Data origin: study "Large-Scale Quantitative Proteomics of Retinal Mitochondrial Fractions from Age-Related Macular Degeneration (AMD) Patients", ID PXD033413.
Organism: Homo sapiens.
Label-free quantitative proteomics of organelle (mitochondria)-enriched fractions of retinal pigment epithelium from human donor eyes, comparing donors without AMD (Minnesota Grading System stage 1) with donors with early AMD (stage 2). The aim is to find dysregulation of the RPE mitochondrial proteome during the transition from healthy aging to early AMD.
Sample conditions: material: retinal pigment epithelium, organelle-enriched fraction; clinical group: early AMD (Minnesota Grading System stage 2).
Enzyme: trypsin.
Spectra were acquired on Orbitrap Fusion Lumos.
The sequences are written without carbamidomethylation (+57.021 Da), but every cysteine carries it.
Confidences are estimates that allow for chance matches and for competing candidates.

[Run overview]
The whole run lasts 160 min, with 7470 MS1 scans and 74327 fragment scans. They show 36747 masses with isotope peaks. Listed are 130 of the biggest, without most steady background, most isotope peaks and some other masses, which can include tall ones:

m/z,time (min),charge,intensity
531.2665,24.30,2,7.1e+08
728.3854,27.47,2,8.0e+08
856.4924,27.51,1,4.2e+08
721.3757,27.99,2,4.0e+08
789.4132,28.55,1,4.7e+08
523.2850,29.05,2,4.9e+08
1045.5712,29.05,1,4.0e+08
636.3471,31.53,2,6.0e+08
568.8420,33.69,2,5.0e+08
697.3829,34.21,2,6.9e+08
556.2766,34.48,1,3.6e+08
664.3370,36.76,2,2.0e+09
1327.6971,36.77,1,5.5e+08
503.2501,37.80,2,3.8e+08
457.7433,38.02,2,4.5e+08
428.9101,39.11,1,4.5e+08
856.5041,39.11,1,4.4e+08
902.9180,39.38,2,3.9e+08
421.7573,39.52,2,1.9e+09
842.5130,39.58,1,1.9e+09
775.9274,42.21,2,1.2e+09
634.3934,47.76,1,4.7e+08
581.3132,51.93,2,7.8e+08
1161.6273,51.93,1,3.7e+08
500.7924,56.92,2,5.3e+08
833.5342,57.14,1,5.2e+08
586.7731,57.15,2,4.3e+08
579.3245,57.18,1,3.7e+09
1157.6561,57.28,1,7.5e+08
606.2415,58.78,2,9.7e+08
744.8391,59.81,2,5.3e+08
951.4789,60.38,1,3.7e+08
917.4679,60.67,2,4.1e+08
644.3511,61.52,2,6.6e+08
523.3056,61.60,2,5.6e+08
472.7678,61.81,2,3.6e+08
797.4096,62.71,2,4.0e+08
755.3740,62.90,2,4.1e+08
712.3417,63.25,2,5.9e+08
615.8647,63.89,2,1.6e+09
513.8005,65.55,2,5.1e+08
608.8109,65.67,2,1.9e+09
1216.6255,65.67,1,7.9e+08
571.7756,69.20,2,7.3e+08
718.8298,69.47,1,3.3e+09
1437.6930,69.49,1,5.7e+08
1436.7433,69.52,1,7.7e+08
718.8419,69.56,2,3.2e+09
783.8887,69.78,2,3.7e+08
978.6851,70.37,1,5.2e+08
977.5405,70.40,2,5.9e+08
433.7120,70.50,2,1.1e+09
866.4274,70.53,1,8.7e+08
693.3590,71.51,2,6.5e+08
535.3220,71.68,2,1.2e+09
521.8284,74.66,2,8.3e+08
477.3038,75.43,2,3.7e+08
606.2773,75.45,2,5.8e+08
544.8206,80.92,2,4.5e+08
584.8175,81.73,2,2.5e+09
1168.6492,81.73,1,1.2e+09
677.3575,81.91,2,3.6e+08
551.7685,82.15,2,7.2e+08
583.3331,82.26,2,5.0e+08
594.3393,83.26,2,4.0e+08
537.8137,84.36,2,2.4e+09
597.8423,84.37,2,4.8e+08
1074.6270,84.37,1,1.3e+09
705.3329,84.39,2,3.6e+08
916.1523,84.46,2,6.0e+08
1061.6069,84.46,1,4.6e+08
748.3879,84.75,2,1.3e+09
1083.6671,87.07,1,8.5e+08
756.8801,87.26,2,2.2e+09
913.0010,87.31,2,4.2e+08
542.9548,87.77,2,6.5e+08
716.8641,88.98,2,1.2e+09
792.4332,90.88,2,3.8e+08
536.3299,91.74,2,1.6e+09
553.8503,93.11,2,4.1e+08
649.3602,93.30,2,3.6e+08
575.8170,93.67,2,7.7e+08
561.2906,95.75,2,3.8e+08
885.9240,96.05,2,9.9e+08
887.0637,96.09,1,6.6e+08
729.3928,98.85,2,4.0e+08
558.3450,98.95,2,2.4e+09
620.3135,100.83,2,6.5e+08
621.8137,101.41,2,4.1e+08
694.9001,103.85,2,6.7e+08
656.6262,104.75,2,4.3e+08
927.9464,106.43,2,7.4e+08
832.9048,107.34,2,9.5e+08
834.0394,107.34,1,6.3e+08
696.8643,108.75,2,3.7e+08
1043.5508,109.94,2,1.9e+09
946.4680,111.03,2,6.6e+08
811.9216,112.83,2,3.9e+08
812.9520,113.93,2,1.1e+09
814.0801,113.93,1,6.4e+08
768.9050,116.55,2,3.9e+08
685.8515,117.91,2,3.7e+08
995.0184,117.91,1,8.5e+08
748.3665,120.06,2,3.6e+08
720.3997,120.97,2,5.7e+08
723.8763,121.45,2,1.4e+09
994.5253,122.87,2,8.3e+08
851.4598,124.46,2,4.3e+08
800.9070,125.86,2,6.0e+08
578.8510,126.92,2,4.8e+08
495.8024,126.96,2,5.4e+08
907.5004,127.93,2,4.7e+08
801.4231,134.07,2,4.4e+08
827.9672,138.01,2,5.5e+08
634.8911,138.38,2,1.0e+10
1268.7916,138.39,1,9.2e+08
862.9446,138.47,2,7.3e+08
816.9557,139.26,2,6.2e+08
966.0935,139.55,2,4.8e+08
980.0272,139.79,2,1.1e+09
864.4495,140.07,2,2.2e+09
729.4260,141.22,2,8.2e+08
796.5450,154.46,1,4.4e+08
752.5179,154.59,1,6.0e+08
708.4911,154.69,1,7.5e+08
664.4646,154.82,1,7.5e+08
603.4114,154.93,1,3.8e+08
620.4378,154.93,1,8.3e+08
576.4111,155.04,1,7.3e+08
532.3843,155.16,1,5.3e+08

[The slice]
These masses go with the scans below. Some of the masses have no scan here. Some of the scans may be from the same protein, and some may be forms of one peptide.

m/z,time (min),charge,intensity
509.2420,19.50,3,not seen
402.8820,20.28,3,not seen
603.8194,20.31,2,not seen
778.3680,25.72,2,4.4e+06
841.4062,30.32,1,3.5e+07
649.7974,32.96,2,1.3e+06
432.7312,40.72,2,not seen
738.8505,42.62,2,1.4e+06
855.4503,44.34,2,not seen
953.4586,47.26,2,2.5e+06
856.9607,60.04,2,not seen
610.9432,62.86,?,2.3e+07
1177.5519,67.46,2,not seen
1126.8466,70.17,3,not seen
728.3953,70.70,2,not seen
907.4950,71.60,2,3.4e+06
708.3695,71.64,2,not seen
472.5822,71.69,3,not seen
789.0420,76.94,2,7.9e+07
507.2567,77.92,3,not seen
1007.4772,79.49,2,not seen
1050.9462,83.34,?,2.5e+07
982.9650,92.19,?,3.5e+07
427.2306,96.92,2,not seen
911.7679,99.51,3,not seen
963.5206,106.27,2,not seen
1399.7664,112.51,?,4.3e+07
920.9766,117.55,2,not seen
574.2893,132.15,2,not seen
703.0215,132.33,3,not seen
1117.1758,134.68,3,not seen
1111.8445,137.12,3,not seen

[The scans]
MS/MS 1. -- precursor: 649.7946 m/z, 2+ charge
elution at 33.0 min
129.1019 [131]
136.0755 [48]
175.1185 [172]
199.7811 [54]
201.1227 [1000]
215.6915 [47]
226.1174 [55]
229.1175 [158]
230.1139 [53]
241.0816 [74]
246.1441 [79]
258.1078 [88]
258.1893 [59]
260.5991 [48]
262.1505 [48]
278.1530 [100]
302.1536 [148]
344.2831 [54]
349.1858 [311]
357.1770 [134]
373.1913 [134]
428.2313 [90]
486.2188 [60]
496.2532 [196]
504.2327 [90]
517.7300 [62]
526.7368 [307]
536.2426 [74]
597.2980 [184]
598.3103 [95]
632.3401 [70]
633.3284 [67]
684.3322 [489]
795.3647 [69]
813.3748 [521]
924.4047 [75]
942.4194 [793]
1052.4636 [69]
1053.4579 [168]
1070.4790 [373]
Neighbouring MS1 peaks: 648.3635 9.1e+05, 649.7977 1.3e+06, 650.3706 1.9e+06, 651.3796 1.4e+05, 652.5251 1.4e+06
Plausible peptides:
- DIQEESTFSSR	confident, 99%
Fragment annotation: 175.1185 y1; 201.1227 a2; 229.1175 b2; 230.1139 int(QE-CO); 258.1078 int(QE); 262.1505 y2; 349.1858 y3; 357.1770 b3; 486.2188 b4; 496.2532 y4; 526.7368 y9-H2O++; 597.2980 y5; 684.3322 y6; 795.3647 y7-H2O; 813.3748 y7; 924.4047 y8-H2O; 942.4194 y8; 1052.4636 y9-H2O; 1053.4579 y9-NH3; 1070.4790 y9

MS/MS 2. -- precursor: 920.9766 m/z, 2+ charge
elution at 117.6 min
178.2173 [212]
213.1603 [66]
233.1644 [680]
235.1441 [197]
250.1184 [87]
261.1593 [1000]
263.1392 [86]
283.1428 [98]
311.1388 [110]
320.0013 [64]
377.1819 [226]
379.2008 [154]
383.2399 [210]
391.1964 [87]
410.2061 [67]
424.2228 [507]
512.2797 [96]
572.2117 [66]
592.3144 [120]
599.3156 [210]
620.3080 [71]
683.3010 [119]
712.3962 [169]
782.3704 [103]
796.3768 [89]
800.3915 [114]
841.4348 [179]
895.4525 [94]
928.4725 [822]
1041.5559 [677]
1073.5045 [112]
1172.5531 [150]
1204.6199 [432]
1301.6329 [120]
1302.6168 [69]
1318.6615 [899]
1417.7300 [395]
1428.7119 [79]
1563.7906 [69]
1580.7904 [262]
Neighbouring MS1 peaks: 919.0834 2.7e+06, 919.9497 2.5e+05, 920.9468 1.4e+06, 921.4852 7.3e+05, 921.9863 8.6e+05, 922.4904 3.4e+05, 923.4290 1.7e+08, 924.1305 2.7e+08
Plausible peptides:
- IFYVNYLSELSEHVK	confident, 99%
Fragment annotation: 233.1644 a2; 235.1441 int(YV-CO); 261.1593 b2; 263.1392 int(YV); 283.1428 int(FY-CO); 311.1388 int(FY); 377.1819 int(YVN); 383.2399 y3; 391.1964 int(NYL); 410.2061 int(FYV); 424.2228 b3; 512.2797 y4; 599.3156 y5; 620.3080 b5-NH3; 712.3962 y6; 800.3915 b6; 841.4348 y7; 928.4725 y8; 1041.5559 y9; 1204.6199 y10; 1301.6329 y11-NH3; 1318.6615 y11; 1417.7300 y12; 1580.7904 y13

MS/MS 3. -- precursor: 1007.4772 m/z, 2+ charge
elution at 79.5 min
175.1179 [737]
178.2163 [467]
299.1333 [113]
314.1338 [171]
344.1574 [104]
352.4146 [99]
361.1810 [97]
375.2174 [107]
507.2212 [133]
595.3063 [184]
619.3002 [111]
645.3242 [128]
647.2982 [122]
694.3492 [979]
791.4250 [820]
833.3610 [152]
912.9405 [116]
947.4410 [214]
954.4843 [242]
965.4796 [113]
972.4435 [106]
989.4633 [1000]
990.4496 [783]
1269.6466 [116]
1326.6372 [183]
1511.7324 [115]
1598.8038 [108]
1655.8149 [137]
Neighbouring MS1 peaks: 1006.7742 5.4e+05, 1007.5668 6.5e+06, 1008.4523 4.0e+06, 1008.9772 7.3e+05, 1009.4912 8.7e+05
Plausible peptides:
- SDRGSGQGDSLYPVGYLDK	probable, 90%
Fragment annotation: 375.2174 y3; 595.3063 y5; 645.3242 int(PVGYLD); 791.4250 y7; 954.4843 y8; 1269.6466 y11; 1326.6372 y12; 1511.7324 y14; 1655.8149 y16

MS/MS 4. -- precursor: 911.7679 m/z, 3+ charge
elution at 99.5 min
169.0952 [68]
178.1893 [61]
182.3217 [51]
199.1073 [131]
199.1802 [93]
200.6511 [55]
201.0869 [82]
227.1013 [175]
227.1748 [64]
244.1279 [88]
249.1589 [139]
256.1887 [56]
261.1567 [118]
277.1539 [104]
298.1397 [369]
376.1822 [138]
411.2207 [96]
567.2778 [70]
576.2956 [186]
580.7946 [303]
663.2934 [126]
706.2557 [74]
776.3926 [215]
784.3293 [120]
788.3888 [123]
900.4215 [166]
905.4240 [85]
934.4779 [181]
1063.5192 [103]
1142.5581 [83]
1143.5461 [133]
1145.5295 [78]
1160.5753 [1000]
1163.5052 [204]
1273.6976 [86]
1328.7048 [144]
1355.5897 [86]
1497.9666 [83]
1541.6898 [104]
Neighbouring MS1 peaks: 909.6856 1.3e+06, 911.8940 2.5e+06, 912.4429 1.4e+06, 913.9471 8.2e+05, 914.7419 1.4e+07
Plausible peptides:
- LIDDYGVEEEPAELPEGTSLTVDNK	probable, 90%
Fragment annotation: 169.0952 int(PA); 199.1073 int(EP-CO); 199.1802 a2; 201.0869 int(AE); 227.1013 int(EP); 227.1748 b2; 244.1279 y2-NH3; 261.1567 y2; 298.1397 int(EPA); 376.1822 y3; 411.2207 int(PAEL); 576.2956 y5; 580.7946 y11++; 776.3926 b7; 905.4240 b8; 934.4779 y9; 1063.5192 y10; 1142.5581 y11-H2O; 1143.5461 y11-NH3; 1160.5753 y11; 1163.5052 b10

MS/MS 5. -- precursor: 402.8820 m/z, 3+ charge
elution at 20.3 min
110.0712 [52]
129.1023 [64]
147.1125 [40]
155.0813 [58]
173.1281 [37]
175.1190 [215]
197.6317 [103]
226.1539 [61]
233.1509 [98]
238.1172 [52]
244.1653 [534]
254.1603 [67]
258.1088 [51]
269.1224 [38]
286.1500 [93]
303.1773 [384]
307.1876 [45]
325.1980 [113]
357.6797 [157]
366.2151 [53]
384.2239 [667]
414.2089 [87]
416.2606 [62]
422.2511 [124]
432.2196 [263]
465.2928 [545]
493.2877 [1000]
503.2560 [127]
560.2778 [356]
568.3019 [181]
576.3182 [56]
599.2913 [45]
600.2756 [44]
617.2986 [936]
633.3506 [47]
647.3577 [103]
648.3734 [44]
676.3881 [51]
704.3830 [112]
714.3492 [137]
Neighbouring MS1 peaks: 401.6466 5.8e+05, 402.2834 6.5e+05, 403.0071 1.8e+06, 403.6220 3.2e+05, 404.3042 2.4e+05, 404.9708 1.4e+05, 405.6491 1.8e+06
Plausible peptides:
- APRPAPGGAEQR	confident, 99%
Fragment annotation: 155.0813 int(PG); 175.1190 y1; 254.1603 int(PR); 258.1088 int(EQ); 286.1500 y2-NH3; 303.1773 y2; 307.1876 b3-H2O; 325.1980 b3; 357.6797 y7++; 414.2089 y3-H2O; 422.2511 b4; 432.2196 y3; 465.2928 a5; 493.2877 b5; 503.2560 y4; 560.2778 y5; 568.3019 y11++; 599.2913 y6-H2O; 600.2756 y6-NH3; 617.2986 y6; 647.3577 b7; 676.3881 a8; 704.3830 b8; 714.3492 y7

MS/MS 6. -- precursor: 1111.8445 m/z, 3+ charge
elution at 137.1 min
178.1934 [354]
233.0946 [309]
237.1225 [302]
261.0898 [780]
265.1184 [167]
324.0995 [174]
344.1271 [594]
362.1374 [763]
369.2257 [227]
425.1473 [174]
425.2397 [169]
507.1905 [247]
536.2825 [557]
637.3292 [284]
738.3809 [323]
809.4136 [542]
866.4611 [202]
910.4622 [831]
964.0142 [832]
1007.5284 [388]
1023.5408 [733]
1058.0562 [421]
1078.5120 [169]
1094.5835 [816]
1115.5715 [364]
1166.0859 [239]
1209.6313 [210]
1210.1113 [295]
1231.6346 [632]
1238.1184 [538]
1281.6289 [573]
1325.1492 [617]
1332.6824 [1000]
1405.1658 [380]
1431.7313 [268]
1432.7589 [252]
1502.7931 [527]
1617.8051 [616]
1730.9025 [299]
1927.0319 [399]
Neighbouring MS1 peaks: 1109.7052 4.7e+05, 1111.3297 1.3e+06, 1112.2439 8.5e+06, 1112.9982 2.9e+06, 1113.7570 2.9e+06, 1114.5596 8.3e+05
Plausible peptides:
- METYCSSGSTDTSPVIDAVTHALTATTPYTR	confident, 99%
Fragment annotation: 233.0946 a2; 237.1225 int(TY-CO); 261.0898 b2; 265.1184 int(TY); 324.0995 int(YC); 344.1271 b3-H2O; 362.1374 b3; 425.1473 int(TYC); 425.2397 int(PVID); 507.1905 b4-H2O; 536.2825 y4; 637.3292 y5; 738.3809 y6; 809.4136 y7; 910.4622 y8; 964.0142 y18++; 1007.5284 y19++; 1023.5408 y9; 1058.0562 y20++; 1094.5835 y10; 1115.5715 y21++; 1166.0859 y22++; 1231.6346 y11; 1238.1184 y24++; 1281.6289 y25++; 1325.1492 y26++; 1332.6824 y12; 1405.1658 y27++; 1502.7931 y14; 1617.8051 y15; 1730.9025 y16; 1927.0319 y18

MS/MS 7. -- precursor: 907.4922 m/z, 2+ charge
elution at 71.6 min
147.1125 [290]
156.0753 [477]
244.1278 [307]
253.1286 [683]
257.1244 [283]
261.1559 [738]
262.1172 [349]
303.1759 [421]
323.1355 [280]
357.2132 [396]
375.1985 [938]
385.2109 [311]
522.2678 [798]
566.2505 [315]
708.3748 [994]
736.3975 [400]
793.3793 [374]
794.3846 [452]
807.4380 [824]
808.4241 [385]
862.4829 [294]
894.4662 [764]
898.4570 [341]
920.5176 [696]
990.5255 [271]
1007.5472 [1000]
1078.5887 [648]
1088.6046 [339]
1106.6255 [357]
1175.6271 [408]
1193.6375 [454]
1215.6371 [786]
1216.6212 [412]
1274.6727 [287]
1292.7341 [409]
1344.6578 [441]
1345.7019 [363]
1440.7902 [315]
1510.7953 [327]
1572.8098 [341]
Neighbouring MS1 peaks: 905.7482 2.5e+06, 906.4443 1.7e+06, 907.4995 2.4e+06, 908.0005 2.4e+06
Plausible peptides:
- LKDIEHALSVSVFNNK	confident, 99%
Fragment annotation: 147.1125 y1; 244.1278 y2-NH3; 261.1559 y2; 262.1172 int(FN); 357.2132 b3; 375.1985 y3; 522.2678 y4; 708.3748 y6; 736.3975 b6; 807.4380 b7; 894.4662 y8; 920.5176 b8; 990.5255 b9-NH3; 1007.5472 b9; 1078.5887 y10; 1088.6046 b10-H2O; 1106.6255 b10; 1175.6271 b11-H2O; 1193.6375 b11; 1215.6371 y11; 1292.7341 b12; 1572.8098 y14

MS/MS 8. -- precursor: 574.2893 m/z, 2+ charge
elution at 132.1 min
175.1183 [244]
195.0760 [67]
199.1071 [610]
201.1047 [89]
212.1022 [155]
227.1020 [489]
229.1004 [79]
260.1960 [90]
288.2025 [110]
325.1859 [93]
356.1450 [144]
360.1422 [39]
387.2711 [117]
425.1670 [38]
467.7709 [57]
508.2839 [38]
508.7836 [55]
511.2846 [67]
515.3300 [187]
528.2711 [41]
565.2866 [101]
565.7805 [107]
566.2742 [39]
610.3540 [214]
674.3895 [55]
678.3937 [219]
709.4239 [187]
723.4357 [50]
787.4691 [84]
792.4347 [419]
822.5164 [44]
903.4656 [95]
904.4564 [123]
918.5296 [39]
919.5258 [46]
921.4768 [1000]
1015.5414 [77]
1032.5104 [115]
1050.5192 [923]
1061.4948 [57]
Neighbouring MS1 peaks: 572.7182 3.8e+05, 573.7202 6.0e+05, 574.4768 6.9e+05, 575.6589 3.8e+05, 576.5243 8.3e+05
Plausible peptides:
- PEENYQVLR	confident, 99%
Fragment annotation: 175.1183 y1; 199.1071 a2; 227.1020 b2; 288.2025 y2; 356.1450 b3; 387.2711 y3; 515.3300 y4; 565.2866 precursor-H2O++; 565.7805 precursor-NH3++; 678.3937 y5; 792.4347 y6; 903.4656 y7-H2O; 904.4564 y7-NH3; 921.4768 y7; 1032.5104 y8-H2O; 1050.5192 y8

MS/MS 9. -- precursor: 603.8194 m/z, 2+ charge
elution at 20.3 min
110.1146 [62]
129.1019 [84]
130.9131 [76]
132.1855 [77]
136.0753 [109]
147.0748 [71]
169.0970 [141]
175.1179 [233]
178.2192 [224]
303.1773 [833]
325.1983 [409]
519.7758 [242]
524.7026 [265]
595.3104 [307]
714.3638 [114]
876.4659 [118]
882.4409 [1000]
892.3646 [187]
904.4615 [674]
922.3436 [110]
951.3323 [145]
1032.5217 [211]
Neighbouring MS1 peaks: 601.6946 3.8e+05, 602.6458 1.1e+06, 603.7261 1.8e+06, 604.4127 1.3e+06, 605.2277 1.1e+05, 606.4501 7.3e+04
Same neutral mass as scan 5, at another charge and at about the same time. The peaks in common include that scan's b3, y1 and y2.
Plausible peptides:
- APRPAPGGAEQR	probable, 90%
Fragment annotation: 169.0970 b2; 175.1179 y1; 303.1773 y2; 325.1983 b3; 519.7758 y10++; 595.3104 precursor-NH3++; 876.4659 a10; 882.4409 y9; 904.4615 b10; 1032.5217 b11

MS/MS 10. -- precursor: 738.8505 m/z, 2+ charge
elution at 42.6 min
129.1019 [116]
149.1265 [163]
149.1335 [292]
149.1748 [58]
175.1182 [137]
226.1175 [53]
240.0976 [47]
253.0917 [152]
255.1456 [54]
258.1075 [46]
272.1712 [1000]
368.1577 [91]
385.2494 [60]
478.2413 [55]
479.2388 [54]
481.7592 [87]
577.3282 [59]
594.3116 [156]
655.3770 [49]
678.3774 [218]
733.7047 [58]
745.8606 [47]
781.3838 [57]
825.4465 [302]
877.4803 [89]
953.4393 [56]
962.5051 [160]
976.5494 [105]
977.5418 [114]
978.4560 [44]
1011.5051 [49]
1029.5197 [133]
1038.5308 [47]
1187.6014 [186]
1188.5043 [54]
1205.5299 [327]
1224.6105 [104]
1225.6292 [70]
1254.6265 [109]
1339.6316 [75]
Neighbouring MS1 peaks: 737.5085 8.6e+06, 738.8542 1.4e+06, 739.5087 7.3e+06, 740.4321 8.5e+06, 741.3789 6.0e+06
Plausible peptides:
- HDWNSLLSHDPR	confident, 99%
Fragment annotation: 175.1182 y1; 253.0917 b2; 255.1456 y2-NH3; 272.1712 y2; 368.1577 b6-H2O++; 953.4393 b8; 1038.5308 y9; 1188.5043 b10-NH3; 1205.5299 b10; 1224.6105 y10; 1339.6316 y11

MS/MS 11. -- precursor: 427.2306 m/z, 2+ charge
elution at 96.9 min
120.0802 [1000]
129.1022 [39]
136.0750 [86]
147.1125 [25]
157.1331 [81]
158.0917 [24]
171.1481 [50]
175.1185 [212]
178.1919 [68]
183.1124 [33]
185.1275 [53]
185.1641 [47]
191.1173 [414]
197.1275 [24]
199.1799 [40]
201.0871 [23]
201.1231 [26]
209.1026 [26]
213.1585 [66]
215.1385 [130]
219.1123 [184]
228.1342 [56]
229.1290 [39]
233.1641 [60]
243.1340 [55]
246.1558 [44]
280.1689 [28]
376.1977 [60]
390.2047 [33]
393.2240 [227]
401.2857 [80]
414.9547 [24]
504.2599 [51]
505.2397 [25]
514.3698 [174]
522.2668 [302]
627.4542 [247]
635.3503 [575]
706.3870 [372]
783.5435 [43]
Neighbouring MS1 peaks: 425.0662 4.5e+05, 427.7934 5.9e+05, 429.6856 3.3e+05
Plausible peptides: no peptide assigned

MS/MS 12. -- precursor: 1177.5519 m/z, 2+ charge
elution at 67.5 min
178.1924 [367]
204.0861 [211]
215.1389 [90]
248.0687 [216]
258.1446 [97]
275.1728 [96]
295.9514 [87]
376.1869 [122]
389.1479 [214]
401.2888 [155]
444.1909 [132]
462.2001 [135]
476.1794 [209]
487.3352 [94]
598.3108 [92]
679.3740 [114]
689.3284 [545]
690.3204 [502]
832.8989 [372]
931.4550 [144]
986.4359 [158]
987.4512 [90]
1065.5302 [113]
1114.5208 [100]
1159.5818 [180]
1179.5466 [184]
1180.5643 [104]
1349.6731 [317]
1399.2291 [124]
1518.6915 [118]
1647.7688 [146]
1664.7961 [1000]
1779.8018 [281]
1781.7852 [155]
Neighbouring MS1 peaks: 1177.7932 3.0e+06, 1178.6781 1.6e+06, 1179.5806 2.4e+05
Plausible peptides:
- LTSCIDPSMGLNEEQKEFQK	probable, 90%
Fragment annotation: 215.1389 b2; 248.0687 int(SC); 258.1446 y2-NH3; 275.1728 y2; 389.1479 int(CID); 444.1909 b4-H2O; 462.2001 b4; 476.1794 int(SCID); 679.3740 y5; 690.3204 b6; 832.8989 y14++; 1065.5302 y8; 1179.5466 y9; 1349.6731 y11; 1647.7688 y14-NH3; 1664.7961 y14; 1779.8018 y15

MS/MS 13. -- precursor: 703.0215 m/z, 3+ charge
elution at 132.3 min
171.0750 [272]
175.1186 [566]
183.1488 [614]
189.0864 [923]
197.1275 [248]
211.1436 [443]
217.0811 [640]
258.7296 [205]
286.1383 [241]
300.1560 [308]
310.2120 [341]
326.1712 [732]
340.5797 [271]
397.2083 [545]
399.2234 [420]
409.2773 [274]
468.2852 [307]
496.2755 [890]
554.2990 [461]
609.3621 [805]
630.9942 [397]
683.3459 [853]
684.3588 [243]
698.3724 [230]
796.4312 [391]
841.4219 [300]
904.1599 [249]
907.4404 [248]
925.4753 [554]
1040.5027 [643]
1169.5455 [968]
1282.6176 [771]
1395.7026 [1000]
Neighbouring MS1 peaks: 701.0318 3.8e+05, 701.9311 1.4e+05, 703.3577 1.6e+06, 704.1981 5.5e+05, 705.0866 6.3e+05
Plausible peptides:
- SEPLDAVLIEDELEELHR	confident, 99%
Fragment annotation: 175.1186 y1; 183.1488 int(PL-CO); 189.0864 a2; 211.1436 int(PL); 217.0811 b2; 286.1383 a3; 300.1560 int(LDA); 326.1712 int(PLD); 397.2083 int(PLDA); 399.2234 int(LDAV); 496.2755 int(PLDAV); 554.2990 y4; 609.3621 int(PLDAVL); 630.9942 y16+++; 683.3459 y5; 698.3724 y11++; 796.4312 y6; 925.4753 y7; 1040.5027 y8; 1169.5455 y9; 1282.6176 y10; 1395.7026 y11

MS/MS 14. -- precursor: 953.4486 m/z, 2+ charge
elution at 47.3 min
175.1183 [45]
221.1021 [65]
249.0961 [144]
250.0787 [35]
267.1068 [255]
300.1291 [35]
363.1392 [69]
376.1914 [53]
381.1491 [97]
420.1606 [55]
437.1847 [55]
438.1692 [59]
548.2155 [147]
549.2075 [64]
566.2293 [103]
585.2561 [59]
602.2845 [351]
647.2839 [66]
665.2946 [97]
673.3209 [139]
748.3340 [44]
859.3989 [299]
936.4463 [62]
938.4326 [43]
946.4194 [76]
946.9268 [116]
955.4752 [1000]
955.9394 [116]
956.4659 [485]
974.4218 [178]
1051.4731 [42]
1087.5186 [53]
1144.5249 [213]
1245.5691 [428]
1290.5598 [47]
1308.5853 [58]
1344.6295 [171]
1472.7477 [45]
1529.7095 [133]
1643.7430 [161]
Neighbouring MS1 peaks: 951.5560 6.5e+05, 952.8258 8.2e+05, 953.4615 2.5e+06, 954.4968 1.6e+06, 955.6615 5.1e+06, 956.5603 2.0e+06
Plausible peptides: no confident match

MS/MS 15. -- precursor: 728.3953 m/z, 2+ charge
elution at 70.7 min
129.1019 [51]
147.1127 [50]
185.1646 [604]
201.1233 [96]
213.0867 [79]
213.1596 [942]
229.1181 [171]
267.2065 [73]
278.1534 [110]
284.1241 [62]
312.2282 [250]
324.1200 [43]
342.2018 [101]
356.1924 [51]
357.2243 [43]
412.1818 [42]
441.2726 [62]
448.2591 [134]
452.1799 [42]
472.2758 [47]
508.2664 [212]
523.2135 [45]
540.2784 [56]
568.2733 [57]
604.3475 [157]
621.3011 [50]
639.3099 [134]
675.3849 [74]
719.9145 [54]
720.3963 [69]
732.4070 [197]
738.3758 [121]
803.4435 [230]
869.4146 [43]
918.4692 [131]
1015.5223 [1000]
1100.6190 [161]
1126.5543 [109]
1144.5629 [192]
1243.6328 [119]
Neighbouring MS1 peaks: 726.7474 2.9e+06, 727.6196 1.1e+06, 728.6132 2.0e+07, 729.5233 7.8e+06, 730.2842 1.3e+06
Plausible peptides:
- VLVEPDAGAGVAVMK	confident, 99%
Fragment annotation: 129.1019 y1-H2O; 147.1127 y1; 185.1646 a2; 201.1233 int(VE-CO); 213.0867 int(PD); 213.1596 b2; 229.1181 int(VE); 278.1534 y2; 284.1241 int(PDA); 312.2282 b3; 342.2018 int(LVE); 412.1818 int(PDAGA); 441.2726 b4; 448.2591 y4; 508.2664 y11++; 604.3475 y6; 675.3849 y7; 732.4070 y8; 803.4435 y9; 918.4692 y10; 1015.5223 y11; 1126.5543 y12-H2O; 1144.5629 y12; 1243.6328 y13

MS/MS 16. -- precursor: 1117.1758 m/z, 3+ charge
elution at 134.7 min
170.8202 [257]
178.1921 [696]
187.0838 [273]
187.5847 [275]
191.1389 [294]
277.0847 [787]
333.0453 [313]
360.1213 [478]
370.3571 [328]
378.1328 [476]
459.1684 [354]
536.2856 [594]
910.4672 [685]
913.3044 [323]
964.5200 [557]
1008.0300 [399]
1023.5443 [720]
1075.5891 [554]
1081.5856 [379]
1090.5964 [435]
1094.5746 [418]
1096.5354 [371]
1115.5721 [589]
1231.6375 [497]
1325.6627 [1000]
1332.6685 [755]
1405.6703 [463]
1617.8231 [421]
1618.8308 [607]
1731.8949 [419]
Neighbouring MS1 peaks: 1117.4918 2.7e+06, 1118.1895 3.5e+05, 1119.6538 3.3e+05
Relative to scan 6, the neutral mass is about 15.99 Da heavier. The peaks in common include scan 6's y4, y8, y9, y10, y11, y12, y15 and y21++. Shifted by that mass: that scan's b2 to 277.0847, b3 to 378.1328.
Plausible peptides:
- M[Oxidation]ETYCSSGSTDTSPVIDAVTHALTATTPYTR	probable, 90%
Fragment annotation: 277.0847 b2; 360.1213 b3-H2O; 378.1328 b3; 536.2856 y4; 910.4672 y8; 1023.5443 y9; 1094.5746 y10; 1115.5721 y21++; 1231.6375 y11; 1332.6685 y12; 1617.8231 y15; 1618.8308 y15 M+1

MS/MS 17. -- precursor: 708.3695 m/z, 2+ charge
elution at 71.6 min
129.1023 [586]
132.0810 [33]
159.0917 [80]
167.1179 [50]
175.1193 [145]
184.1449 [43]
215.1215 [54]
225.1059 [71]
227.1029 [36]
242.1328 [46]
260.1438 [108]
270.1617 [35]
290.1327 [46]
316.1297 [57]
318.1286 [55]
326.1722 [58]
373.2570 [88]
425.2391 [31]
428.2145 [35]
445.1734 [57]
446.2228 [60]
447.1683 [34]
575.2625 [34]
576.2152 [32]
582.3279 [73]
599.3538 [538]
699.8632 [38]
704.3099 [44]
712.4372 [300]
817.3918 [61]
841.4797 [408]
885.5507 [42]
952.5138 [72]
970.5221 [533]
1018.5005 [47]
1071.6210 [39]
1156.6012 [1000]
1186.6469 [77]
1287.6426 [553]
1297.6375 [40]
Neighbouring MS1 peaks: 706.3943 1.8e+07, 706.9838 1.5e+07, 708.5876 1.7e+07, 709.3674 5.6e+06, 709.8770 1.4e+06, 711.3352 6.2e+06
Plausible peptides:
- KMWEELPEVVR	confident, 99%
Fragment annotation: 159.0917 imm W; 175.1193 y1; 227.1029 int(PE); 242.1328 b2-H2O; 260.1438 b2; 290.1327 int(MW-CO); 316.1297 int(WE); 318.1286 int(MW); 326.1722 int(PEV); 373.2570 y3; 425.2391 int(PEVV); 428.2145 b3-H2O; 445.1734 int(WEE); 446.2228 b3; 447.1683 int(MWE); 575.2625 b4; 576.2152 int(MWEE); 582.3279 y5-NH3; 599.3538 y5; 699.8632 precursor-NH3++; 704.3099 b5; 712.4372 y6; 817.3918 b6; 841.4797 y7; 952.5138 y8-H2O; 970.5221 y8; 1156.6012 y9; 1287.6426 y10

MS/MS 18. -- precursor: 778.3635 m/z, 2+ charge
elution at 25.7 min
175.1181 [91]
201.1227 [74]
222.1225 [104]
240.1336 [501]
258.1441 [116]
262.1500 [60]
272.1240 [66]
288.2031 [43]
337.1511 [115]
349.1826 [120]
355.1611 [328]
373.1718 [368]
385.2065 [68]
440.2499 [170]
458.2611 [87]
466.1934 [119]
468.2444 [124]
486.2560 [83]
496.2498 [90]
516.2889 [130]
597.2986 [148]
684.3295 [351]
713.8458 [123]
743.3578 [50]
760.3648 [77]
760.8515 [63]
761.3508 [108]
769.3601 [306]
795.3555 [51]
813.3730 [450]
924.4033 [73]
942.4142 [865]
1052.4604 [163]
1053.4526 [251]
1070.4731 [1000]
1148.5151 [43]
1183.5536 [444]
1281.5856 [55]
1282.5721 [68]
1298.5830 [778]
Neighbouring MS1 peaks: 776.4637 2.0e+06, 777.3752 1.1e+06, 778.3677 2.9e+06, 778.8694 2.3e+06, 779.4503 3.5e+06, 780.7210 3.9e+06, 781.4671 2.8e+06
Against scan 1, this peptide measures about 257.14 Da heavier. The peaks in common include that scan's y2, y3, y4, y5, y6, y7, y8 and y9. Moved by the same mass: that scan's b2 to 486.2560 (b4 here), b4 to 743.3578 (b6 here).
Plausible peptides:
- EKDIQEESTFSSR	confident, 99%
Fragment annotation: 175.1181 y1; 240.1336 b2-H2O; 258.1441 b2; 262.1500 y2; 349.1826 y3; 355.1611 b3-H2O; 373.1718 b3; 458.2611 a4; 468.2444 b4-H2O; 486.2560 b4; 496.2498 y4; 597.2986 y5; 684.3295 y6; 713.8458 y12++; 743.3578 b6; 769.3601 precursor-H2O++; 795.3555 y7-H2O; 813.3730 y7; 924.4033 y8-H2O; 942.4142 y8; 1052.4604 y9-H2O; 1053.4526 y9-NH3; 1070.4731 y9; 1183.5536 y10; 1298.5830 y11

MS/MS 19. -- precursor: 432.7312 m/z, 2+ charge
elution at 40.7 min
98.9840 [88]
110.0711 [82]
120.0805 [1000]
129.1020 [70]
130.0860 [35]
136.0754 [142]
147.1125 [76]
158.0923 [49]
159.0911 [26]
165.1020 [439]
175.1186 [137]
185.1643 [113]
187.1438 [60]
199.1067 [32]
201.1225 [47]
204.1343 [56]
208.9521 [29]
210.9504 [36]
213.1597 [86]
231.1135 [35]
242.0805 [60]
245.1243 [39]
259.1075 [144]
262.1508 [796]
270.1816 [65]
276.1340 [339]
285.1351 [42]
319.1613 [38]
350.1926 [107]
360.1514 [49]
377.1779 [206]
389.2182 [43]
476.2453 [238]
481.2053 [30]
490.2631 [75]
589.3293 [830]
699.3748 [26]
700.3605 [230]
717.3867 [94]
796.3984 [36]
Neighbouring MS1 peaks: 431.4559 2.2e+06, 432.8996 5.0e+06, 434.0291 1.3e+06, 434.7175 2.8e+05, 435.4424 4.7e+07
Plausible peptides:
- FQLVDSR	confident, 99%
Fragment annotation: 120.0805 imm F; 158.0923 y1-NH3; 175.1186 y1; 185.1643 int(LV-CO); 213.1597 int(LV); 245.1243 y2-NH3; 259.1075 b2-NH3; 262.1508 y2; 276.1340 b2; 350.1926 y6-H2O++; 360.1514 y3-NH3; 377.1779 y3; 389.2182 b3; 476.2453 y4; 589.3293 y5; 699.3748 y6-H2O; 700.3605 y6-NH3; 717.3867 y6

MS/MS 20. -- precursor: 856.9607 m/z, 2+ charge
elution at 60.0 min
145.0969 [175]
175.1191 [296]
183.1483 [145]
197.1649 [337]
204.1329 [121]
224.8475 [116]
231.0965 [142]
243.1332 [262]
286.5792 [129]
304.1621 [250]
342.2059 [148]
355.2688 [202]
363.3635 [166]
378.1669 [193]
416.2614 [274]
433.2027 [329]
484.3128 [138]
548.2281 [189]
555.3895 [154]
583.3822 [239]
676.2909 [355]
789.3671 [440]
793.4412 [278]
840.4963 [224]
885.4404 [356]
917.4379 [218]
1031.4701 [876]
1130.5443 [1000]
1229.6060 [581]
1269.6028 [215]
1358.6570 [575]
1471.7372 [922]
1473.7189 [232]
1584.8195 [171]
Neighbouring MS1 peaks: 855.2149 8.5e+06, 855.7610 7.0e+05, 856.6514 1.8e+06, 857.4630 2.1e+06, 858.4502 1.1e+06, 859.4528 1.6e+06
Plausible peptides:
- KILEVVNQIQDEER	confident, 99%
Fragment annotation: 175.1191 y1; 243.1332 int(LE); 304.1621 y2; 355.2688 b3; 433.2027 y3; 484.3128 b4; 548.2281 y4; 555.3895 a5; 583.3822 b5; 676.2909 y5; 789.3671 y6; 917.4379 y7; 1031.4701 y8; 1130.5443 y9; 1229.6060 y10; 1358.6570 y11; 1471.7372 y12; 1584.8195 y13

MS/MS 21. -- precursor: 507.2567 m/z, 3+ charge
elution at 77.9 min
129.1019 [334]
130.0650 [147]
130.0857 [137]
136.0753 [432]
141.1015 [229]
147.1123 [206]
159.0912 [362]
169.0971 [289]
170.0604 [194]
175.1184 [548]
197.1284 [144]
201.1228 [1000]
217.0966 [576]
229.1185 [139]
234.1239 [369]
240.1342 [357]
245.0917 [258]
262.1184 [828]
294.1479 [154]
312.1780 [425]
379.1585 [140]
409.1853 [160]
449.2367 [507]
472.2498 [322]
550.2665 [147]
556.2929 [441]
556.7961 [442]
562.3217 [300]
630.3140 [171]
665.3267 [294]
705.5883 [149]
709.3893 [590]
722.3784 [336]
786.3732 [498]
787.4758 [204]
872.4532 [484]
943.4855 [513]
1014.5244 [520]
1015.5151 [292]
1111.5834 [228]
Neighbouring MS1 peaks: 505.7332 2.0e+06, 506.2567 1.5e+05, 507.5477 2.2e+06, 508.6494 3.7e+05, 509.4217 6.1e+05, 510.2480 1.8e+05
Plausible peptides:
- FNFPAAYFIHHR	confident, 99%
Fragment annotation: 136.0753 imm Y; 141.1015 int(PA-CO); 169.0971 int(PA); 175.1184 y1; 234.1239 a2; 240.1342 int(PAA); 245.0917 b2-NH3; 262.1184 b2; 312.1780 y2; 409.1853 b3; 449.2367 y3; 472.2498 y7++; 550.2665 int(PAAYF); 556.2929 y9++; 556.7961 y9++ M+1; 562.3217 y4; 709.3893 y5; 872.4532 y6; 943.4855 y7; 1014.5244 y8; 1111.5834 y9

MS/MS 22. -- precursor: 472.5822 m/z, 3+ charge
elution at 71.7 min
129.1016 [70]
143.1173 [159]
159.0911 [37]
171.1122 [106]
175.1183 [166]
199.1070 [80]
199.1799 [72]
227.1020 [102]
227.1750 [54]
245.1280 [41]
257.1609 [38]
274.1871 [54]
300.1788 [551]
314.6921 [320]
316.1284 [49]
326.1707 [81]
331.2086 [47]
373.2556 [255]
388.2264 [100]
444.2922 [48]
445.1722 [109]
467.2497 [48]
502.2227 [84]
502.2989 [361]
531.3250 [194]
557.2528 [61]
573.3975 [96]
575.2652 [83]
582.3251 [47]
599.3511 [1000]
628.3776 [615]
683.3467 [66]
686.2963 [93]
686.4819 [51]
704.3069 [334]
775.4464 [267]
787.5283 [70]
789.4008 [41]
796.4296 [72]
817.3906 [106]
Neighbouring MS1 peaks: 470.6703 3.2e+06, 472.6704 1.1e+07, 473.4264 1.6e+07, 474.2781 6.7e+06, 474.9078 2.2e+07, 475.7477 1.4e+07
Same neutral mass as scan 17, at another charge and at about the same time. The peaks in common include that scan's b4, b5, b6, y1, y3 and y5.
Plausible peptides:
- KMWEELPEVVR	confident, 99%
Fragment annotation: 159.0911 imm W; 175.1183 y1; 199.1070 int(PE-CO); 227.1020 int(PE); 257.1609 y2-NH3; 274.1871 y2; 300.1788 y5++; 316.1284 int(WE); 326.1707 int(PEV); 373.2556 y3; 445.1722 int(WEE); 502.2989 y4; 557.2528 b4-H2O; 575.2652 b4; 582.3251 y5-NH3; 599.3511 y5; 686.2963 b5-H2O; 704.3069 b5; 789.4008 a6; 817.3906 b6

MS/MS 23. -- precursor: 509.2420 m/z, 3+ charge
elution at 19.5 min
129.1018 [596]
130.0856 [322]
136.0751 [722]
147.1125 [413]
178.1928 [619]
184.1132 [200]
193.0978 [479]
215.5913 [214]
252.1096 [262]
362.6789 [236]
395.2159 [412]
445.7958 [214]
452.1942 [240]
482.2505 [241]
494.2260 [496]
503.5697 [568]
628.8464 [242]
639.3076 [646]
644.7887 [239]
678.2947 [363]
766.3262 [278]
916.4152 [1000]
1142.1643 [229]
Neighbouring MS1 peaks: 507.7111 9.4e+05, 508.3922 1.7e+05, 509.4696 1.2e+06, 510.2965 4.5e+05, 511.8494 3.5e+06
Plausible peptides:
- RTHSQGGYGSQGYK	probable, 90%
Fragment annotation: 129.1018 y1-H2O; 130.0856 y1-NH3; 136.0751 imm Y; 147.1125 y1; 362.6789 b7++; 395.2159 b3; 482.2505 b4; 503.5697 precursor-NH3+++; 639.3076 y6; 916.4152 y9

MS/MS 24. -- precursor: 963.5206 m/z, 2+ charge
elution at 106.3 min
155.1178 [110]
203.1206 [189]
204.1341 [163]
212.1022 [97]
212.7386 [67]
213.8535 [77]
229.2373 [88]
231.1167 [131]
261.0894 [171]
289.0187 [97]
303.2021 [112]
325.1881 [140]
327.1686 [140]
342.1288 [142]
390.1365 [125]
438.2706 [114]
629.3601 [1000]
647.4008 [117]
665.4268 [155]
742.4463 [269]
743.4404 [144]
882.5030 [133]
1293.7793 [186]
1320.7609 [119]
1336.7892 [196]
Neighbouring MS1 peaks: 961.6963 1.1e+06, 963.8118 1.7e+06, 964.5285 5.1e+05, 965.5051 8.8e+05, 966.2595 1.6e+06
Plausible peptides:
- VMEETPN[Deamidated]ILRIPTQVGK	likely, 65%
Fragment annotation: 203.1206 a2; 204.1341 y2; 231.1167 b2; 261.0894 int(ME); 303.2021 y3; 327.1686 int(PTQ); 629.3601 y6; 742.4463 y7; 1336.7892 y12

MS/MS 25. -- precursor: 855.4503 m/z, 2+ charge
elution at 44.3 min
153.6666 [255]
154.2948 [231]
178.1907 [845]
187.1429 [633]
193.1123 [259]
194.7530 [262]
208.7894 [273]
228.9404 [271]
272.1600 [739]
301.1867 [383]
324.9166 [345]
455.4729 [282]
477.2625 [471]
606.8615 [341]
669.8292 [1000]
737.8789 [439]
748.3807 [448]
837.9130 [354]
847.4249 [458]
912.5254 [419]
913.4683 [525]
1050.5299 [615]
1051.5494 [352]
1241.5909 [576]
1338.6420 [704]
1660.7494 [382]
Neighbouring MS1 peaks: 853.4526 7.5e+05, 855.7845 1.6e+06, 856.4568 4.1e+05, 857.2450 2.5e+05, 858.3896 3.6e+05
Plausible peptides:
- TLGLFQHHDAITGTAK	probable, 90%
Fragment annotation: 187.1429 a2; 272.1600 b3; 301.1867 y3-H2O; 477.2625 y5; 737.8789 b14-H2O++; 748.3807 y14++; 913.4683 y9; 1050.5299 y10

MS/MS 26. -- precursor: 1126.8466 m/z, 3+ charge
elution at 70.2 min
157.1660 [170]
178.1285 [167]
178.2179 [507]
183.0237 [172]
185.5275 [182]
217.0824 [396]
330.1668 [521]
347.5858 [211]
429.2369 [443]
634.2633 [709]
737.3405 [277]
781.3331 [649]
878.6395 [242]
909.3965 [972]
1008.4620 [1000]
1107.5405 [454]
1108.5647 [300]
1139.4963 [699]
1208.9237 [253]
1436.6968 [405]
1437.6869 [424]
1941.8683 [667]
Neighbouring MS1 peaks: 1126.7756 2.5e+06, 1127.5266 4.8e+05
Plausible peptides: unknown

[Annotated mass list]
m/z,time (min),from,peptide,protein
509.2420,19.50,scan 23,RTHSQGGYGSQGYK,FARSA
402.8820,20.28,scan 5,APRPAPGGAEQR,ENDOD1
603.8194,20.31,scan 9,APRPAPGGAEQR,ENDOD1
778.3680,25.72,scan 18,EKDIQEESTFSSR,LRPPRC
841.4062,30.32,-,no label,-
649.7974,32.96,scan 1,DIQEESTFSSR,LRPPRC
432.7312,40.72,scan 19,FQLVDSR,TST
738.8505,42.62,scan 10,HDWNSLLSHDPR,FOXRED2
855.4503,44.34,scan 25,TLGLFQHHDAITGTAK,MAN2A2
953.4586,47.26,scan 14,no label,-
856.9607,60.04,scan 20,KILEVVNQIQDEER,ENDOD1
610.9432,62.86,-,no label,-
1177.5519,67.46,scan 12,LTSCIDPSMGLNEEQKEFQK,ACAD8
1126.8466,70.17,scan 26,no label,-
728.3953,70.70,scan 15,VLVEPDAGAGVAVMK,ECI1
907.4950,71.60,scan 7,LKDIEHALSVSVFNNK,TOR1A
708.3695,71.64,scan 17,KMWEELPEVVR,BDH1
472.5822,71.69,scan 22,KMWEELPEVVR,BDH1
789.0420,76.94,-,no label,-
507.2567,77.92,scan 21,FNFPAAYFIHHR,KSR1
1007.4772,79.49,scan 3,SDRGSGQGDSLYPVGYLDK,EMC4
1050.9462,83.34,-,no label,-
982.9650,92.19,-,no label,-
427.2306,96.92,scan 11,no label,-
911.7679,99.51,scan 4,LIDDYGVEEEPAELPEGTSLTVDNK,PURA
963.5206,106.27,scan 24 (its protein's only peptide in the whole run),VMEETPN[Deamidated]ILRIPTQVGK (uncertain),"RAB11FIP1, if the peptide is right (rests on one peptide)"
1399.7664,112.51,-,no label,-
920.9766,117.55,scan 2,IFYVNYLSELSEHVK,ARHGAP1
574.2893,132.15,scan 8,PEENYQVLR,ARHGAP1
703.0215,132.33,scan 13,SEPLDAVLIEDELEELHR,SYNE2
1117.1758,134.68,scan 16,M[Oxidation]ETYCSSGSTDTSPVIDAVTHALTATTPYTR,BDH1
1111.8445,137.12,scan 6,METYCSSGSTDTSPVIDAVTHALTATTPYTR,BDH1

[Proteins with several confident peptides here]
- Scans 1 and 18: 2 peptides of Leucine-rich PPR motif-containing protein, mitochondrial (LRPPRC, P42704). These scans cover residues 65-77 of its 1394 residues.
- Scans 2 and 8: 2 peptides of Rho GTPase-activating protein 1 (ARHGAP1, Q07960). These scans cover residues 186-200 and 361-369 of its 439 residues.
- Scans 5, 9 and 20: 2 peptides of Endonuclease domain-containing 1 protein (ENDOD1, O94919). These scans cover residues 83-94 and 281-294 of its 500 residues.
- Scans 6, 16, 17 and 22: 2 peptides of D-beta-hydroxybutyrate dehydrogenase, mitochondrial (BDH1, Q02338). These scans cover residues 259-269 and 284-314 of its 343 residues.